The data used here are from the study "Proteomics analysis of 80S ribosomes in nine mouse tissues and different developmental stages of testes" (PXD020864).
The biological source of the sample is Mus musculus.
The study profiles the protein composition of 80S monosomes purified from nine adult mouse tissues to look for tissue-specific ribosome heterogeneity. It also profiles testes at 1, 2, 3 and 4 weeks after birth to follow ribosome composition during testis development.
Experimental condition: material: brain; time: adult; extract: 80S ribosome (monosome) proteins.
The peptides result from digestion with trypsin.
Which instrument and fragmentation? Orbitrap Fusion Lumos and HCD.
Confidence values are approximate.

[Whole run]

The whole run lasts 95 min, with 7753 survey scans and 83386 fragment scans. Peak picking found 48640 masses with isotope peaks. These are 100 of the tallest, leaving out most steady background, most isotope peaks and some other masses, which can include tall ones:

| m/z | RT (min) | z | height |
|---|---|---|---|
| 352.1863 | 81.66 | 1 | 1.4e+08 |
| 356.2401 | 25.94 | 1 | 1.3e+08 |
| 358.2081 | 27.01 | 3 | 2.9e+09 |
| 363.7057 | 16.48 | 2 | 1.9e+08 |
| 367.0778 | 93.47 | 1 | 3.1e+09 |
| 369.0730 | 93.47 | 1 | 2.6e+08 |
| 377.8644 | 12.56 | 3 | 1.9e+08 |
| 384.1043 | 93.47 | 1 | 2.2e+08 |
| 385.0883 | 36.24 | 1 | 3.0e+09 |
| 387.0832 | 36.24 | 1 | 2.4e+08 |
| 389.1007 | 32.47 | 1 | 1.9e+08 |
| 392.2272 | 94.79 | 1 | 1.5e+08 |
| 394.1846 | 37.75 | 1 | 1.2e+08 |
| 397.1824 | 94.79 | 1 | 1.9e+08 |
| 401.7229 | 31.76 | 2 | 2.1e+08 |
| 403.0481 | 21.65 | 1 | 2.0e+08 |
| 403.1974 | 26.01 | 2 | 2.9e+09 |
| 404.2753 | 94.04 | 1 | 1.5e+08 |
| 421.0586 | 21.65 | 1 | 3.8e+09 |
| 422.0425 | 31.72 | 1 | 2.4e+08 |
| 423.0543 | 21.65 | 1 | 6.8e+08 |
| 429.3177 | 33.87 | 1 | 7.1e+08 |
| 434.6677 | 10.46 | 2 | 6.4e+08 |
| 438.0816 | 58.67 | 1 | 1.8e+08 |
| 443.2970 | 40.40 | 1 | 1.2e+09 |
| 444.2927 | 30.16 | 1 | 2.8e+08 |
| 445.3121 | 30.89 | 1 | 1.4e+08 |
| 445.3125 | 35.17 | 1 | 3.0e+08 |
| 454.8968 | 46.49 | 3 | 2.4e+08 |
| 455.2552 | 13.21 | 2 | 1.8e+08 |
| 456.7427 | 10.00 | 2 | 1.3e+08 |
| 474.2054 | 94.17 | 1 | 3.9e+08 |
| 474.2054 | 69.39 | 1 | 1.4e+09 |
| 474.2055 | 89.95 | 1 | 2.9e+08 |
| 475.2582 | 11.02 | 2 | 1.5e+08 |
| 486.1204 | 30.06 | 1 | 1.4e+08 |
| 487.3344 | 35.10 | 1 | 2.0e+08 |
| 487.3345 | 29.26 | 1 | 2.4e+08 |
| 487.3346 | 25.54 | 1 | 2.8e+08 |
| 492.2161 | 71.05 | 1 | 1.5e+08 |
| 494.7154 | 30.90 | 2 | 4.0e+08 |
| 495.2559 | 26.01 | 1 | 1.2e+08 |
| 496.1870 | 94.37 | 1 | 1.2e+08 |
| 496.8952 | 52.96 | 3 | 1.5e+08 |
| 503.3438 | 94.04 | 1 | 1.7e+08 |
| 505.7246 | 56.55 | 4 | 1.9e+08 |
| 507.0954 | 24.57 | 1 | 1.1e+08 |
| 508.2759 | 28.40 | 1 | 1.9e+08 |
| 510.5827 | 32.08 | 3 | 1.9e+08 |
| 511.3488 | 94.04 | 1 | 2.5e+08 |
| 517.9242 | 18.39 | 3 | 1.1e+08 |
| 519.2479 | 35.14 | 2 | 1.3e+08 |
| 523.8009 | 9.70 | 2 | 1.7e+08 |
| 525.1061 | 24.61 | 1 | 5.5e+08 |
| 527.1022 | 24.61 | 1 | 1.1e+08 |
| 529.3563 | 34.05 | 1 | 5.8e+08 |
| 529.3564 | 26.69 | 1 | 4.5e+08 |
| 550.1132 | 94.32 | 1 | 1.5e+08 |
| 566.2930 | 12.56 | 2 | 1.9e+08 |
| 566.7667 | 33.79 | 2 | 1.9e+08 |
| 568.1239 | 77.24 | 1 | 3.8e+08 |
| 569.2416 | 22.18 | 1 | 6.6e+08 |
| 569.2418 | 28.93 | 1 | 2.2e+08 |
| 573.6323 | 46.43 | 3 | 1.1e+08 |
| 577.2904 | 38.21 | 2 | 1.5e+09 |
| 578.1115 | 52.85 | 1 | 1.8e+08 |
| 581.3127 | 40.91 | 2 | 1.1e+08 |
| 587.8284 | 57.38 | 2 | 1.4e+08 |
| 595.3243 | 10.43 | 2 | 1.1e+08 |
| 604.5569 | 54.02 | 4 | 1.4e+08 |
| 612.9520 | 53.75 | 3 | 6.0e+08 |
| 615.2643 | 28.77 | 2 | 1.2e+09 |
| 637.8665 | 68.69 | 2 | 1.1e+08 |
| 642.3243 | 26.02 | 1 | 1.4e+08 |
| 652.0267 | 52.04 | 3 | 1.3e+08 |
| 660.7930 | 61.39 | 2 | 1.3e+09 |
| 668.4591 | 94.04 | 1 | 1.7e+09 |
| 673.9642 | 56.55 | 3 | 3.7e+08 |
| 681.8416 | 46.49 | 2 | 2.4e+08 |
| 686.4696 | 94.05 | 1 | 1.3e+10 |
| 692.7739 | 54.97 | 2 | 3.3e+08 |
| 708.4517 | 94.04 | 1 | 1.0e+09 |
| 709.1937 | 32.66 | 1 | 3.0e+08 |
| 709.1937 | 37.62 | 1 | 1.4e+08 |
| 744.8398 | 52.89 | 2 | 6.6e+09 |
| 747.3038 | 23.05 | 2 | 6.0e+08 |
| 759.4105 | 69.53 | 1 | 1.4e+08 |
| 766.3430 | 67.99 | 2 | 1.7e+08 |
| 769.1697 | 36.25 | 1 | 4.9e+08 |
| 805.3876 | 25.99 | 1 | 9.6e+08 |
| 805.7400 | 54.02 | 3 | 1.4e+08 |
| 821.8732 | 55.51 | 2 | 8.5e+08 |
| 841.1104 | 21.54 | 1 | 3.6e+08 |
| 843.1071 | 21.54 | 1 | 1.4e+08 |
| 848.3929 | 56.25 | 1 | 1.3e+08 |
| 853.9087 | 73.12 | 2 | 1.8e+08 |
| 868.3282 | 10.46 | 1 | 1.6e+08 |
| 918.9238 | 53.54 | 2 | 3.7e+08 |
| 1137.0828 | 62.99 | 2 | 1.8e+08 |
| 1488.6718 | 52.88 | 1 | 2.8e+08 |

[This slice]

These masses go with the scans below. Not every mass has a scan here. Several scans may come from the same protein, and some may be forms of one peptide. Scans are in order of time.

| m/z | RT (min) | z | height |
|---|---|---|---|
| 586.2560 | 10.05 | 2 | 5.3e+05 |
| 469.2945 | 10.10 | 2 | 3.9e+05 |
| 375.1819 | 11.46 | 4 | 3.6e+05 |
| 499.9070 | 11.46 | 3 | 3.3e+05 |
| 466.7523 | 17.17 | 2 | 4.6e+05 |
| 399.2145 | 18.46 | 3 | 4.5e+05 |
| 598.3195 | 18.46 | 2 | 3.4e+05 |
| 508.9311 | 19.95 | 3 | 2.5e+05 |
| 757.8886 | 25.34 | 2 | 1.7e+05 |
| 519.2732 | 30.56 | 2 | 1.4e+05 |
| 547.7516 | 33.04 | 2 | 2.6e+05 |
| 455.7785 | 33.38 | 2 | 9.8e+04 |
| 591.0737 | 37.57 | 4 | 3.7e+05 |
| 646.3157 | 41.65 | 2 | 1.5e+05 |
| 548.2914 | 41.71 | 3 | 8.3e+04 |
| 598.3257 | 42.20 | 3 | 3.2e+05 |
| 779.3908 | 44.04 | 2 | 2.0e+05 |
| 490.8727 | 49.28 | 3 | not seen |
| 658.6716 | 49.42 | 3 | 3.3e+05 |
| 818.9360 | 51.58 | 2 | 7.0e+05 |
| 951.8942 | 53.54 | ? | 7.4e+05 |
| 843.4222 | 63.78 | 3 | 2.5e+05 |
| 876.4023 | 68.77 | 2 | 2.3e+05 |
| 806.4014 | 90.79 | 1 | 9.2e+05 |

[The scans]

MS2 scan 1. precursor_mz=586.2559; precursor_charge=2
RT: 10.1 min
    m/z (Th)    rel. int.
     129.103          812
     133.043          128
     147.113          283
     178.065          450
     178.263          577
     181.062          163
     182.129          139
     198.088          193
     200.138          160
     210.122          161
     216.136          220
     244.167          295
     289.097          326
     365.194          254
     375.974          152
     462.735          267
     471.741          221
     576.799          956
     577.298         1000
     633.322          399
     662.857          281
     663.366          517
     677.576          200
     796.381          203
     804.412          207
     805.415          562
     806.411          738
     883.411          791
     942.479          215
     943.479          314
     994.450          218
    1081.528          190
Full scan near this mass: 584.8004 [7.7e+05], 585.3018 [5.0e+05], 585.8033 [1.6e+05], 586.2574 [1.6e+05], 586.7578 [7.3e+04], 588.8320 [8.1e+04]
Fragment matches:
y1-H2O: 129.103
a1: 133.043
y1: 147.113
b2: 289.097
y6: 633.322
y7: 796.381
y8: 883.411
y9-NH3: 994.450
First choice: C(cam)QSYGAQTEK (probable, 90%)

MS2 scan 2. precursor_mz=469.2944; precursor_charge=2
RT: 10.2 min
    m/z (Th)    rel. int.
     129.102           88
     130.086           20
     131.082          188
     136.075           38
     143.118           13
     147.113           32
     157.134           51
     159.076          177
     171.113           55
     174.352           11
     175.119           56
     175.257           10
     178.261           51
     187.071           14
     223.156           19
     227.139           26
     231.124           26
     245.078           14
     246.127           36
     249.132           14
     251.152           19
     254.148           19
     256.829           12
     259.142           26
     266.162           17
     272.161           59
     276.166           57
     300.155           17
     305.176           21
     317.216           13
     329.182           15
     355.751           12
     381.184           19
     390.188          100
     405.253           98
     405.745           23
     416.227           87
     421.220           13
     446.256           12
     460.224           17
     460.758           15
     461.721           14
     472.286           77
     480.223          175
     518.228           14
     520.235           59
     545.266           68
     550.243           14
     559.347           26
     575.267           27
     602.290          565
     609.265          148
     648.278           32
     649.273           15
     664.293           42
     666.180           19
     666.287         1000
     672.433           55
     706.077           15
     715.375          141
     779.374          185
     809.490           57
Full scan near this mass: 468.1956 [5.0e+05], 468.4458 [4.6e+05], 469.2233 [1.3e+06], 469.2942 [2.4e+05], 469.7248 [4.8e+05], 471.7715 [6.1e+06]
Fragment matches:
y1-H2O: 129.102
y1-NH3: 130.086
y1: 147.113
b2-NH3: 249.132
b2: 266.162
y3: 317.216
y7^2: 405.253
y4: 446.256
y5: 559.347
y6: 672.433
y7: 809.490
First choice: KHIIEGLK (probable, 90%)
Probably mixed in: SAIGEGM(ox)TR [z=2] - b2 159.076, y1 175.119, b3 272.161, y2 276.166, b4 329.182, y4 480.223, y5 609.265, y6 666.287, y7 779.374

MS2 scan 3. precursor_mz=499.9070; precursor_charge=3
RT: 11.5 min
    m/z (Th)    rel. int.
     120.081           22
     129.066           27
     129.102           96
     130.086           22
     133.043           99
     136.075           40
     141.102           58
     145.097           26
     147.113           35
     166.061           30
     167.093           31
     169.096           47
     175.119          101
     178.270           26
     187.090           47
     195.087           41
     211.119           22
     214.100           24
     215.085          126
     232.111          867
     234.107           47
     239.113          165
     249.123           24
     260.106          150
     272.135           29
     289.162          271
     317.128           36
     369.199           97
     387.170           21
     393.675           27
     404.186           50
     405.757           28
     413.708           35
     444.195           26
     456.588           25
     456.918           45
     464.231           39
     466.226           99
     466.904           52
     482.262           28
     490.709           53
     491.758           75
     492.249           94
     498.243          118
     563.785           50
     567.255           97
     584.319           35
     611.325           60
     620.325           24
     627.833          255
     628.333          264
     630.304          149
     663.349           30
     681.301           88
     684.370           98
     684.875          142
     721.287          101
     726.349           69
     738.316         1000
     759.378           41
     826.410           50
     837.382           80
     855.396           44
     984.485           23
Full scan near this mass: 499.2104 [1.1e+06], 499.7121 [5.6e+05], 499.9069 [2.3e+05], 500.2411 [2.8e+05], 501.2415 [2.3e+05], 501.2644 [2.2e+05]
Fragment matches:
imm F: 120.081
y1: 175.119
a2: 211.119
b2: 239.113
y3: 369.199
b7^2: 444.195
y11^3: 466.226
y8^2: 492.249
y4: 498.243
y5: 611.325
y10^2: 630.304
y6: 726.349
y7-H2O: 837.382
y7: 855.396
First choice: THFEKEDLEGHR (secure, 99%)
Probably mixed in: C(cam)VGNYDNR [z=2] - b2 260.106, y2 289.162, b3 317.128, y3 404.186, y4 567.255, y6 738.316

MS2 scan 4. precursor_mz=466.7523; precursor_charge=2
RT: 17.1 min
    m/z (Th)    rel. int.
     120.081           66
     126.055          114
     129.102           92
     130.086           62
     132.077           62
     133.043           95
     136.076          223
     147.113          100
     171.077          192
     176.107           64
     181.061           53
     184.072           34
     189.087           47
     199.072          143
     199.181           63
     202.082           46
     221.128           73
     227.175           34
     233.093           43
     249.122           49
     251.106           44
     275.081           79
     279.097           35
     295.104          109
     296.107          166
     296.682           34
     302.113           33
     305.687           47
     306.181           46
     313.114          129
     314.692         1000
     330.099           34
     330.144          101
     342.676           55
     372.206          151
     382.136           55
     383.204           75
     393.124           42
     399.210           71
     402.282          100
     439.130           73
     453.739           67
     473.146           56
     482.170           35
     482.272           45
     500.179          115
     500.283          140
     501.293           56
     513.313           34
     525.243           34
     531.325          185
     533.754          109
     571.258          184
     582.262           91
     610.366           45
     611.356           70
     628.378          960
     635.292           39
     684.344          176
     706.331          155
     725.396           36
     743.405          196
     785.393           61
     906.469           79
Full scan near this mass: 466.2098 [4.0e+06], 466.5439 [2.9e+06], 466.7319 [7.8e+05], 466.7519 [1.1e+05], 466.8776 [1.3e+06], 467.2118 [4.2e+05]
Fragment matches:
imm C(cam): 133.043
a2: 199.181
b2: 227.175
y6: 635.292
y7: 706.331
First choice: ILAAAC(cam)ASR (probable, 90%)
Probably mixed in: ESNC(cam)YDPERVK [z=3] - y1 147.113, y3 402.282, y4 531.325, y5 628.378, y6 743.405, y7 906.469

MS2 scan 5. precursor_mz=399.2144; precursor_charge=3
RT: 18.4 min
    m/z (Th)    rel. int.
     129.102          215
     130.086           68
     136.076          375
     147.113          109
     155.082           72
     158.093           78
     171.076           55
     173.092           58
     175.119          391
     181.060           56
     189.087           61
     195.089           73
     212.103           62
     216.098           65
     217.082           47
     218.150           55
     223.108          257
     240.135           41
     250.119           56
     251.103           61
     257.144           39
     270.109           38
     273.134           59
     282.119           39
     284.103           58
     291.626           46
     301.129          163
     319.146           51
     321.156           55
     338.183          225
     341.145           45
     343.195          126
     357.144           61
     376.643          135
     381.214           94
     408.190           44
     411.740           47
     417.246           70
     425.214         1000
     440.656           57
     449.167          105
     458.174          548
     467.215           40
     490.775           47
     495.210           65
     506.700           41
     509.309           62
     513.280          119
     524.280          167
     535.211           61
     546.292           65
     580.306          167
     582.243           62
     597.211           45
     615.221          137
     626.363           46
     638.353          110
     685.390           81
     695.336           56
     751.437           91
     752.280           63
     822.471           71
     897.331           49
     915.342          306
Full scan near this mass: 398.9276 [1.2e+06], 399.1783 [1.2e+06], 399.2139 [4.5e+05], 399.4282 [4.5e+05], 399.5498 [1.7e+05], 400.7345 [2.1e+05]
Fragment matches:
y1-H2O: 129.102
y1-NH3: 130.086
imm Y: 136.076
y1: 147.113
b2: 216.098
y2: 218.150
b4-NH3: 357.144
y3: 381.214
y7^2: 411.740
y9^2: 490.775
y4: 509.309
y10-NH3^2: 546.292
y5: 638.353
y6: 751.437
y7: 822.471
First choice: SQGTALEKYAK (secure, 99%)

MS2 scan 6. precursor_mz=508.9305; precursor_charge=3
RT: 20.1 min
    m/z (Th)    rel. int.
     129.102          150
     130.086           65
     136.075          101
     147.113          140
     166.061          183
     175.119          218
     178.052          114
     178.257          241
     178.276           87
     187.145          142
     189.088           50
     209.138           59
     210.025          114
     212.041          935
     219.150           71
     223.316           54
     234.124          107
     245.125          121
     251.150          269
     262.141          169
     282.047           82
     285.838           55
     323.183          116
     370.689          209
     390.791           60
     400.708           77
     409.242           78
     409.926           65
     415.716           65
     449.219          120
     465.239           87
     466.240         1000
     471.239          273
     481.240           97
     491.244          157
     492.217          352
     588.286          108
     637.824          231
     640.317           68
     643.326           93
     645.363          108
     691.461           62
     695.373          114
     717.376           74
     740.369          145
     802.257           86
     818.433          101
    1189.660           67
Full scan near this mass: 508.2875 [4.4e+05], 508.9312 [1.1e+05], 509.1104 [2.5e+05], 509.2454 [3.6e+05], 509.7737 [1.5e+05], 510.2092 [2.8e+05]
Fragment matches:
y1-H2O: 129.102
y1-NH3: 130.086
imm Y: 136.075
y1: 147.113
b2: 251.150
y3: 409.242
b7^2: 415.716
b8^2: 466.240
y12^3: 471.239
y8^2: 481.240
y10^2: 588.286
y11^2: 637.824
b11^2: 640.317
y6: 695.373
First choice: IHVVDEHTGQYVK (secure, 99%)

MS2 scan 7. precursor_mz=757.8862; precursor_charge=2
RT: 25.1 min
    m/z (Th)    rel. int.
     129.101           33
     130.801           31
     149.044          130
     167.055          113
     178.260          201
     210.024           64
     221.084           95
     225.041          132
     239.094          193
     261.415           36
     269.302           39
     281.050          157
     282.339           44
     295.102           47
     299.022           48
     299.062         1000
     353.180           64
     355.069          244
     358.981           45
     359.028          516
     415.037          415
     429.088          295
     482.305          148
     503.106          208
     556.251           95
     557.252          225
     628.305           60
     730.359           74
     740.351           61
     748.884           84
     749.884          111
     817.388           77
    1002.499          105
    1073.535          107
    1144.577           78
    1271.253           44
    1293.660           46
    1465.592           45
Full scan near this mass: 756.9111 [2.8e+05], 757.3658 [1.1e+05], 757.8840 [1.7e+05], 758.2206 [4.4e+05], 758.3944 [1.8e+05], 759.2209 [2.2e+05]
Fragment matches:
y1-H2O: 129.101
b3-H2O: 353.180
y12-NH3^2: 628.305
y6: 730.359
p-H2O^2: 748.884
y7: 817.388
y9: 1002.499
y10: 1073.535
y11: 1144.577
First choice: ELQAAGKSPEDLEK (probable, 90%)

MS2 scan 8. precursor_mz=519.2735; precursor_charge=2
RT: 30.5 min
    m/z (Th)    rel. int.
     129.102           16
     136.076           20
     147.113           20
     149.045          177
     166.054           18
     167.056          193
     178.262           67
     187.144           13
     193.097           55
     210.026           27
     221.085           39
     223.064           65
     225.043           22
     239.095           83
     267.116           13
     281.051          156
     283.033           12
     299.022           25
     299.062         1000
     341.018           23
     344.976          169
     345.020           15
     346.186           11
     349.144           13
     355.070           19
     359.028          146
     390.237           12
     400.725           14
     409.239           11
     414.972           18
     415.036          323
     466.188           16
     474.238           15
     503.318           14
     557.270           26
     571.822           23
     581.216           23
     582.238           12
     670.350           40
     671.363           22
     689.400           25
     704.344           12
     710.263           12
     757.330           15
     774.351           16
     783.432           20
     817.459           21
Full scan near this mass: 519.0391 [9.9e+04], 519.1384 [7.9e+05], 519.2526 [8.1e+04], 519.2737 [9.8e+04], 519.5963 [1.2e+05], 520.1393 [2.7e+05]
Fragment matches:
y1-H2O: 129.102
imm Y: 136.076
y1: 147.113
a2: 193.097
y3: 390.237
y6-NH3^2: 400.725
y6^2: 409.239
y4: 503.318
y5: 689.400
y6: 817.459
First choice: GYQWLKDK (probable, 90%)

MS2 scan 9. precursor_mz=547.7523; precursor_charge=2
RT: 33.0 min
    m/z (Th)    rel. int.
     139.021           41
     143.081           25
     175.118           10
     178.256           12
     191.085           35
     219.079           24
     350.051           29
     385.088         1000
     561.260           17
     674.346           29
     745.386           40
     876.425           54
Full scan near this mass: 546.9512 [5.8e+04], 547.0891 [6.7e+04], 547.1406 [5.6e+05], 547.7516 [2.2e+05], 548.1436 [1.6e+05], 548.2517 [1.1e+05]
Fragment matches:
y1: 175.118
a2: 191.085
b2: 219.079
y4: 561.260
y5: 674.346
y6: 745.386
y7: 876.425
First choice: SMMALQEER (secure, 99%)

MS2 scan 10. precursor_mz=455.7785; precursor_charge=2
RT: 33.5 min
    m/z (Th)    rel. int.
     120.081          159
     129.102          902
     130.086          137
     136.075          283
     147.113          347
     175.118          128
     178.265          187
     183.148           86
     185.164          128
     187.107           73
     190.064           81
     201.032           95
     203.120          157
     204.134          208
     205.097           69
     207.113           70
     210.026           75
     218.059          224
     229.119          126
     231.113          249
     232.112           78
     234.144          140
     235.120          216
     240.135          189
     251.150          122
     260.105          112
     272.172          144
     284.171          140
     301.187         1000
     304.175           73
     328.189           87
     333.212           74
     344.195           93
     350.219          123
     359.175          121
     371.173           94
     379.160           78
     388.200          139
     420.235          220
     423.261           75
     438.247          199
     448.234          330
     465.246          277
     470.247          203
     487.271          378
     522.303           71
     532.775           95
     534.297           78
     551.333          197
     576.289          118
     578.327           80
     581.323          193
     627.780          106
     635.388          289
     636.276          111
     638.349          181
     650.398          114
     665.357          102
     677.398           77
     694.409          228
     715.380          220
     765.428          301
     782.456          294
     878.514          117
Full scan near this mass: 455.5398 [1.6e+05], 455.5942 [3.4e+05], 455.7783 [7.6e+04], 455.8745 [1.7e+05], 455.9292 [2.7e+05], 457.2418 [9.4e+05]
Fragment matches:
imm F: 120.081
imm Y: 136.075
y1: 175.118
y4: 522.303
y5: 635.388
y6-NH3: 765.428
y6: 782.456
First choice: KFLLYAR (probable, 90%)
Probably mixed in: KQMVIDVLHPGK [z=3] - y1 147.113, y2 204.134, y3 301.187, b3 388.200, y4 438.247, b4 487.271, y5 551.333, y6 650.398, b6 715.380, y8 878.514

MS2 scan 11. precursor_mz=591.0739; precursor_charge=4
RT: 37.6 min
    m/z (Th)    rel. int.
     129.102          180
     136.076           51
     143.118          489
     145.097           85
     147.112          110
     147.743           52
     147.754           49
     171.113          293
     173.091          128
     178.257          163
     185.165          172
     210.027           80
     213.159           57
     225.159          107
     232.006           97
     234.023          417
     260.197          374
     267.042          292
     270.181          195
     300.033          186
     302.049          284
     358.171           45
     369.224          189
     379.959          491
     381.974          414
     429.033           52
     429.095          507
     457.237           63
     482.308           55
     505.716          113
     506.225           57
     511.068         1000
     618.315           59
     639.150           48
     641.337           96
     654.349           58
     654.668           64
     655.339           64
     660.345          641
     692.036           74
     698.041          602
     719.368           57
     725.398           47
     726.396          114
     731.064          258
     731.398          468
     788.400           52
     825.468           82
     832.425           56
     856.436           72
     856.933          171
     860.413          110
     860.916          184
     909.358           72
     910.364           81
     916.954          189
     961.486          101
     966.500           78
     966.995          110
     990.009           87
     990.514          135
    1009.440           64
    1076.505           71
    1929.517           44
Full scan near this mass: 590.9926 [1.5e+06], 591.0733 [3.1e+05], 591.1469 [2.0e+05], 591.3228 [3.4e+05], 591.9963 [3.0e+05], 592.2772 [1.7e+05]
Fragment matches:
y1-H2O: 129.102
a2: 143.118
y1: 147.112
b2: 171.113
y2: 260.197
b3: 270.181
y16^3: 641.337
y17^3: 660.345
y18^3: 698.041
y6: 719.368
y19^3: 731.064
y19^3 M+1: 731.398
y14^2: 856.436
y8: 961.486
y17^2: 990.009
y17^2 M+1: 990.514
y9: 1076.505
First choice: GLVLGPIHKNQKDEINETDLK (secure, 99%)

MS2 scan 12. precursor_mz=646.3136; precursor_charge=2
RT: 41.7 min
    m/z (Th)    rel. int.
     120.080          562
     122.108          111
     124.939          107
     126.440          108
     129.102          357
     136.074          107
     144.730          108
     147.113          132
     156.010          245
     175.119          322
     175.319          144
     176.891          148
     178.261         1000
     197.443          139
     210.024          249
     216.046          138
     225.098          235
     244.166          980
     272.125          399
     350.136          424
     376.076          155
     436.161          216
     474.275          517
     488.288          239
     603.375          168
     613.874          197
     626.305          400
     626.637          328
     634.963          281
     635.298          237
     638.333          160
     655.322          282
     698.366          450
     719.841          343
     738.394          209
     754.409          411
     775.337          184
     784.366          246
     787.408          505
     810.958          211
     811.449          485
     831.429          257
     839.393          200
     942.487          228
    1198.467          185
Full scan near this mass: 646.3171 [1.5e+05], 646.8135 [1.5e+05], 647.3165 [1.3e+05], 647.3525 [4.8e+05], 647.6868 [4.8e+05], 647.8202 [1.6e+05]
Fragment matches:
imm F: 120.080
y1-H2O: 129.102
y1: 147.113
b3: 350.136
y4: 474.275
y6: 698.366
y7: 811.449
y8: 942.487
First choice: SDFMISHPMVK (secure, 99%)

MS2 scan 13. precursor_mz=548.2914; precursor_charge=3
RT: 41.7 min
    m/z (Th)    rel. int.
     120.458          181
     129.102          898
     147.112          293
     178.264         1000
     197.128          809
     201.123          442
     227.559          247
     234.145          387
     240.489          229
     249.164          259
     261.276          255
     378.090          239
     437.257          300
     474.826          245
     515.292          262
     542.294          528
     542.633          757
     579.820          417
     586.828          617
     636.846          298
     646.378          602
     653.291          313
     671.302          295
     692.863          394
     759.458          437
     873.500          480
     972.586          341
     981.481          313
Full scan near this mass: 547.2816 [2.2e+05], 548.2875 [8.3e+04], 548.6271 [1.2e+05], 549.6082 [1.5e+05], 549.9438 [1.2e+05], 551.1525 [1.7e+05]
Fragment matches:
y1-H2O: 129.102
y1: 147.112
y7^2: 437.257
p-H2O^3: 542.294
p-H2O^3 M+1: 542.633
y10^2: 579.820
y11^2: 636.846
y5: 646.378
b6-H2O: 653.291
b6: 671.302
y12-NH3^2: 692.863
y6: 759.458
y7: 873.500
y8: 972.586
First choice: QLENGEVNIEELKK (secure, 99%)

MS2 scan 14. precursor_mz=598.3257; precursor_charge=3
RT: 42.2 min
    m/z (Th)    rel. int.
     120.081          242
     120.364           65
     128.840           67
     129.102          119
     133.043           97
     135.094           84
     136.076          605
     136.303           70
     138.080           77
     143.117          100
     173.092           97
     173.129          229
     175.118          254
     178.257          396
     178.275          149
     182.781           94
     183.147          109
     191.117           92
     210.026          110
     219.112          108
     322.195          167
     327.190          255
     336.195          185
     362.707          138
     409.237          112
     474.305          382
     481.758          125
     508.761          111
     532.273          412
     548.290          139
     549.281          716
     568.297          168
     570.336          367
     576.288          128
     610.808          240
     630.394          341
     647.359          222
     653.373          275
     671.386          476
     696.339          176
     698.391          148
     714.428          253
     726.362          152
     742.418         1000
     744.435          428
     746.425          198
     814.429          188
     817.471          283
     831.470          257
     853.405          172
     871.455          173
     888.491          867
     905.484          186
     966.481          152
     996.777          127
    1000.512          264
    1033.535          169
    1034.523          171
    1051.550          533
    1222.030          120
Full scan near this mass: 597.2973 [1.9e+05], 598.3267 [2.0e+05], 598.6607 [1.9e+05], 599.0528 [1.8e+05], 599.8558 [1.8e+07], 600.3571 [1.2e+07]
Fragment matches:
b2-NH3^2: 120.081
imm Y: 136.076
int. TA: 173.092
y1: 175.118
b6-H2O^2: 327.190
b6^2: 336.195
b7-H2O^2: 362.707
y4: 474.305
b9^2: 481.758
b5: 570.336
b12^2: 610.808
y6: 630.394
b6-H2O: 653.373
b6: 671.386
a7: 714.428
b7: 742.418
y7: 744.435
y8: 831.470
y9-NH3: 871.455
y9: 888.491
b8: 905.484
y10-H2O: 1033.535
y10-NH3: 1034.523
y10: 1051.550
First choice: RVTVNTAYGSNGVSVLR (secure, 99%)

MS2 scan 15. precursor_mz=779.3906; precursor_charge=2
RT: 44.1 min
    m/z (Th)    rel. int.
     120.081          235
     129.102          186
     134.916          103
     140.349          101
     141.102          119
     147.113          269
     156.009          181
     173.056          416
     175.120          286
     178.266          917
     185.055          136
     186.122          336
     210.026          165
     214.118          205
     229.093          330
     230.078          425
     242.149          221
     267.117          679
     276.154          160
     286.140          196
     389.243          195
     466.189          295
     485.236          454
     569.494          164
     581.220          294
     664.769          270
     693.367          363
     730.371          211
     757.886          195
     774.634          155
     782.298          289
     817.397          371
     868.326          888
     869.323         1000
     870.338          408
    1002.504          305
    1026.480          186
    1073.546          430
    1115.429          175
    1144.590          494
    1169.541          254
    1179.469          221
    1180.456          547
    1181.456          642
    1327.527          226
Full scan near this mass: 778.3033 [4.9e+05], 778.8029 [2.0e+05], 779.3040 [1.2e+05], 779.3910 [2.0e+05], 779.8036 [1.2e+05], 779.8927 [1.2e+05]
Against scan 7, the neutral mass is about 43.01 Da heavier. Recurring here: that scan's y6, y7, y9, y10 and y11.
Fragment matches:
y1-H2O: 129.102
y1: 147.113
b1: 173.056
y2: 276.154
b2: 286.140
y3: 389.243
b4: 485.236
y13^2: 693.367
y6: 730.371
y7: 817.397
y9: 1002.504
y10: 1073.546
y11: 1144.590
b11: 1169.541
First choice: (carb)-ELQAAGKSPEDLEK (probable, 90%)

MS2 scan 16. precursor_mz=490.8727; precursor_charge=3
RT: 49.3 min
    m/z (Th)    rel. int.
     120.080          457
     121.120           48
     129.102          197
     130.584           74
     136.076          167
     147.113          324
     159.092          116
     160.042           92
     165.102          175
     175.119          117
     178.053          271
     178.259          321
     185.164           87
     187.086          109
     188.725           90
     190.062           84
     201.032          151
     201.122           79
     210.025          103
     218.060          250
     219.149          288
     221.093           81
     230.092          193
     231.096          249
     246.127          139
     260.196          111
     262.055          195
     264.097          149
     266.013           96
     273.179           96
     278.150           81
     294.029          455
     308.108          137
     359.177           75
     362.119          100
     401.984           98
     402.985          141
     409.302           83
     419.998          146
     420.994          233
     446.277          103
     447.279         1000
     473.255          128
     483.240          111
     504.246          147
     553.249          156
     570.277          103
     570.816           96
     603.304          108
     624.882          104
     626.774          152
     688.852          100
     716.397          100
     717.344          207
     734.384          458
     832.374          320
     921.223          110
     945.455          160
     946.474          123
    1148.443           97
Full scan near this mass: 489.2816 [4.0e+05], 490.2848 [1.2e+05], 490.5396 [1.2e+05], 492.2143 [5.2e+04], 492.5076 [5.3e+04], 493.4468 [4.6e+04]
Fragment matches:
imm F: 120.080
y1: 175.119
a2: 190.062
b2: 218.060
y6^2: 359.177
y4: 483.240
y9^2: 553.249
y5: 570.277
y10^2: 626.774
y6: 717.344
y7: 832.374
y8: 945.455
First choice: GC(cam)FC(cam)LDFSHNGR at M+1 (secure, 99%)

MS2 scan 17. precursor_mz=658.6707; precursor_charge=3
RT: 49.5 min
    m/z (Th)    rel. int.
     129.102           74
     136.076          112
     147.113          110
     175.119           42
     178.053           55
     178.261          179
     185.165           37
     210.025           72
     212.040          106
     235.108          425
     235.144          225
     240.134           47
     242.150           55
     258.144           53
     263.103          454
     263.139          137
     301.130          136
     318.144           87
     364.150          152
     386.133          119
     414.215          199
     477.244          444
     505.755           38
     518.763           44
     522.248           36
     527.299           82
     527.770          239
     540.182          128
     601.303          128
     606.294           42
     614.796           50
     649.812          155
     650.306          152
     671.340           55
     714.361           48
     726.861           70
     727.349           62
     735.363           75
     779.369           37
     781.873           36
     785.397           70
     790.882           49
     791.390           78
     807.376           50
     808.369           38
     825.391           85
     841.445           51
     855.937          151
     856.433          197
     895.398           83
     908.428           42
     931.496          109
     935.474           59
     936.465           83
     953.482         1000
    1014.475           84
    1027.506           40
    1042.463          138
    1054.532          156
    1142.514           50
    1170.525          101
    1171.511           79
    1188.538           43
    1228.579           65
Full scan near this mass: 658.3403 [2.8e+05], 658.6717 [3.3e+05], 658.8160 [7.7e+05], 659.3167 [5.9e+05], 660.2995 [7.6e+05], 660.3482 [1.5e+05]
Fragment matches:
imm Y: 136.076
y1: 175.119
a2: 235.144
b2: 263.139
y4: 527.299
y10^2: 614.796
y11^2: 671.340
y12-NH3^2: 726.861
y12^2: 735.363
y13-NH3^2: 790.882
y13-NH3^2 M+1: 791.390
y14^2: 855.937
y14^2 M+1: 856.433
y8: 1027.506
y10: 1228.579
First choice: YVLQQLSNWQDAHSKR at M+1 (probable, 90%)

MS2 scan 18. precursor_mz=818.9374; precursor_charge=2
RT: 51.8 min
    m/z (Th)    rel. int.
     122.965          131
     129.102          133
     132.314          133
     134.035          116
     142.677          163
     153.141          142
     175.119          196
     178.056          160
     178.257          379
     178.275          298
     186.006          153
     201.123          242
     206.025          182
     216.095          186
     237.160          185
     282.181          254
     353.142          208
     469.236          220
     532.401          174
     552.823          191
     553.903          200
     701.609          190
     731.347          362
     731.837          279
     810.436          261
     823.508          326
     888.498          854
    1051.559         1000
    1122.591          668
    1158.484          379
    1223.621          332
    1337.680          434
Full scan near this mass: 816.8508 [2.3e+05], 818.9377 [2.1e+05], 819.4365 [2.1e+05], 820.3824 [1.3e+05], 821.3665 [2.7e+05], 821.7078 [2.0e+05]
Relative to scan 14, this peptide measures about 156.10 Da lighter. Shared peaks include scan 14's y1, y9 and y10.
Fragment matches:
y1: 175.119
b2: 201.123
b3-H2O: 282.181
p-NH3^2: 810.436
y9: 888.498
y10: 1051.559
y11: 1122.591
y12: 1223.621
y13: 1337.680
First choice: VTVNTAYGSNGVSVLR (probable, 90%)

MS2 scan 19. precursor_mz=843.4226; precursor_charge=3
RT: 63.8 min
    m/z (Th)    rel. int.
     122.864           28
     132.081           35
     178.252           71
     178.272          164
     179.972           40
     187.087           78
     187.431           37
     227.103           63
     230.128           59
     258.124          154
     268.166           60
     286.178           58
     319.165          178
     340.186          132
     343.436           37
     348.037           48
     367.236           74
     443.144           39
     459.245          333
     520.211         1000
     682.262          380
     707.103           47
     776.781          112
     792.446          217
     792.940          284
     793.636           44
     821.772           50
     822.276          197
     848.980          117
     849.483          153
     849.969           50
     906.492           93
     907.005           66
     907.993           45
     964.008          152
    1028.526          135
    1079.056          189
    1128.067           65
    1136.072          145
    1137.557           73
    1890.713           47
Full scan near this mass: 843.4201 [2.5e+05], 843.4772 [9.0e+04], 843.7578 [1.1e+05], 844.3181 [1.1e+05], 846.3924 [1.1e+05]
Fragment matches:
a2: 230.128
b2: 258.124
y16^2: 848.980
y16^2 M+1: 849.483
y17^2: 906.492
y18^2: 964.008
y19^2: 1028.526
y20^2: 1079.056
y21^2: 1136.072
First choice: AWNTEDDLPVYLARPGSAAQTPR (probable, 90%)

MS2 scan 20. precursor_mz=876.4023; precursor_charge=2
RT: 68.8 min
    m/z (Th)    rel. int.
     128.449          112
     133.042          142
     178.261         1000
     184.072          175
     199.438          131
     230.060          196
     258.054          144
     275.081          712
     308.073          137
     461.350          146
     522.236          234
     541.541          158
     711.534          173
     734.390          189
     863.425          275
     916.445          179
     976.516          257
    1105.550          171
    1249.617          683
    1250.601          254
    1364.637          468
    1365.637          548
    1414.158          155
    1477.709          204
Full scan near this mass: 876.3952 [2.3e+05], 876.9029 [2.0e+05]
Fragment matches:
a1: 133.042
b2-NH3: 258.054
b2: 275.081
y4: 522.236
y6: 734.390
y7: 863.425
y8: 976.516
y9: 1105.550
y11: 1249.617
y12: 1364.637
y12 M+1: 1365.637
y13: 1477.709
First choice: C(cam)NLDGSELEVIDTMR (secure, 99%)

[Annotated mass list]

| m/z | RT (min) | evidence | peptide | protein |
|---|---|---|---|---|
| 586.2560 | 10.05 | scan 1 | C(cam)QSYGAQTEK | Hap1 |
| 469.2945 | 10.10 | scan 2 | KHIIEGLK | Kcnab2 (or a close relative) |
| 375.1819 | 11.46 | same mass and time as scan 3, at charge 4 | THFEKEDLEGHR | Slc4a10 |
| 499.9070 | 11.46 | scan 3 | THFEKEDLEGHR | Slc4a10 |
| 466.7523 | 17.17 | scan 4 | ILAAAC(cam)ASR | Ahi1 |
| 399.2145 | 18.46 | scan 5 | SQGTALEKYAK | Mdh1 |
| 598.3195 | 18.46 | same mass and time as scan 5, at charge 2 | SQGTALEKYAK | Mdh1 |
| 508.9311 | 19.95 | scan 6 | IHVVDEHTGQYVK | Ahi1 |
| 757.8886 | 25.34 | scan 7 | ELQAAGKSPEDLEK | Gpi |
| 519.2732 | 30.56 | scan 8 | GYQWLKDK | Kcnab2 |
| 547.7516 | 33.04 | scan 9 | SMMALQEER | Ahi1 |
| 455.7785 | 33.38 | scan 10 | KFLLYAR | Lrp1 (or a close relative) |
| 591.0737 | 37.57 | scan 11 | GLVLGPIHKNQKDEINETDLK | Slc3a2 |
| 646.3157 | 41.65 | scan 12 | SDFMISHPMVK | Ahi1 |
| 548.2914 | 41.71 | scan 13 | QLENGEVNIEELKK | Pde1b |
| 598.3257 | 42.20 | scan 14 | RVTVNTAYGSNGVSVLR | Nptn |
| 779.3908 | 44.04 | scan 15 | (carb)-ELQAAGKSPEDLEK | Gpi |
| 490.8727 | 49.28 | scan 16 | GC(cam)FC(cam)LDFSHNGR at M+1 | Ahi1 |
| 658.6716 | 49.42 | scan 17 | YVLQQLSNWQDAHSKR at M+1 | Hap1 |
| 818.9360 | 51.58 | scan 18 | VTVNTAYGSNGVSVLR | Nptn |
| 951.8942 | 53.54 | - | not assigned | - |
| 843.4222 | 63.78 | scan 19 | AWNTEDDLPVYLARPGSAAQTPR | Crmp1 |
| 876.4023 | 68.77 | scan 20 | C(cam)NLDGSELEVIDTMR | Lrp1 |
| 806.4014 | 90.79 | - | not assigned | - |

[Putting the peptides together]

- Scans 1 and 17: 2 peptides of Huntingtin-associated protein 1 (Hap1, O35668). These scans cover residues 351-360 and 553-568 of its 628 residues.
- Scans 2 and 8: 2 peptides of Voltage-gated potassium channel subunit beta-2 (Kcnab2, P62482). These scans cover residues 134-141 and 269-276 of its 367 residues. 1 of the peptides could also come from a close relative.
- Scans 4, 6, 9, 12 and 16: 5 peptides of Jouberin (Ahi1, Q8K3E5). These scans cover residues 207-230, 399-407 and 461-481 of its 1047 residues.
- Scans 10 and 20: 2 peptides of Prolow-density lipoprotein receptor-related protein 1 (Lrp1, Q91ZX7). These scans cover residues 1584-1590 and 1770-1784 of its 4545 residues. 1 of the peptides could also come from a close relative.
- Scans 14 and 18: 2 peptides of Neuroplastin (Nptn, P97300). These scans cover residues 86-102 of its 397 residues.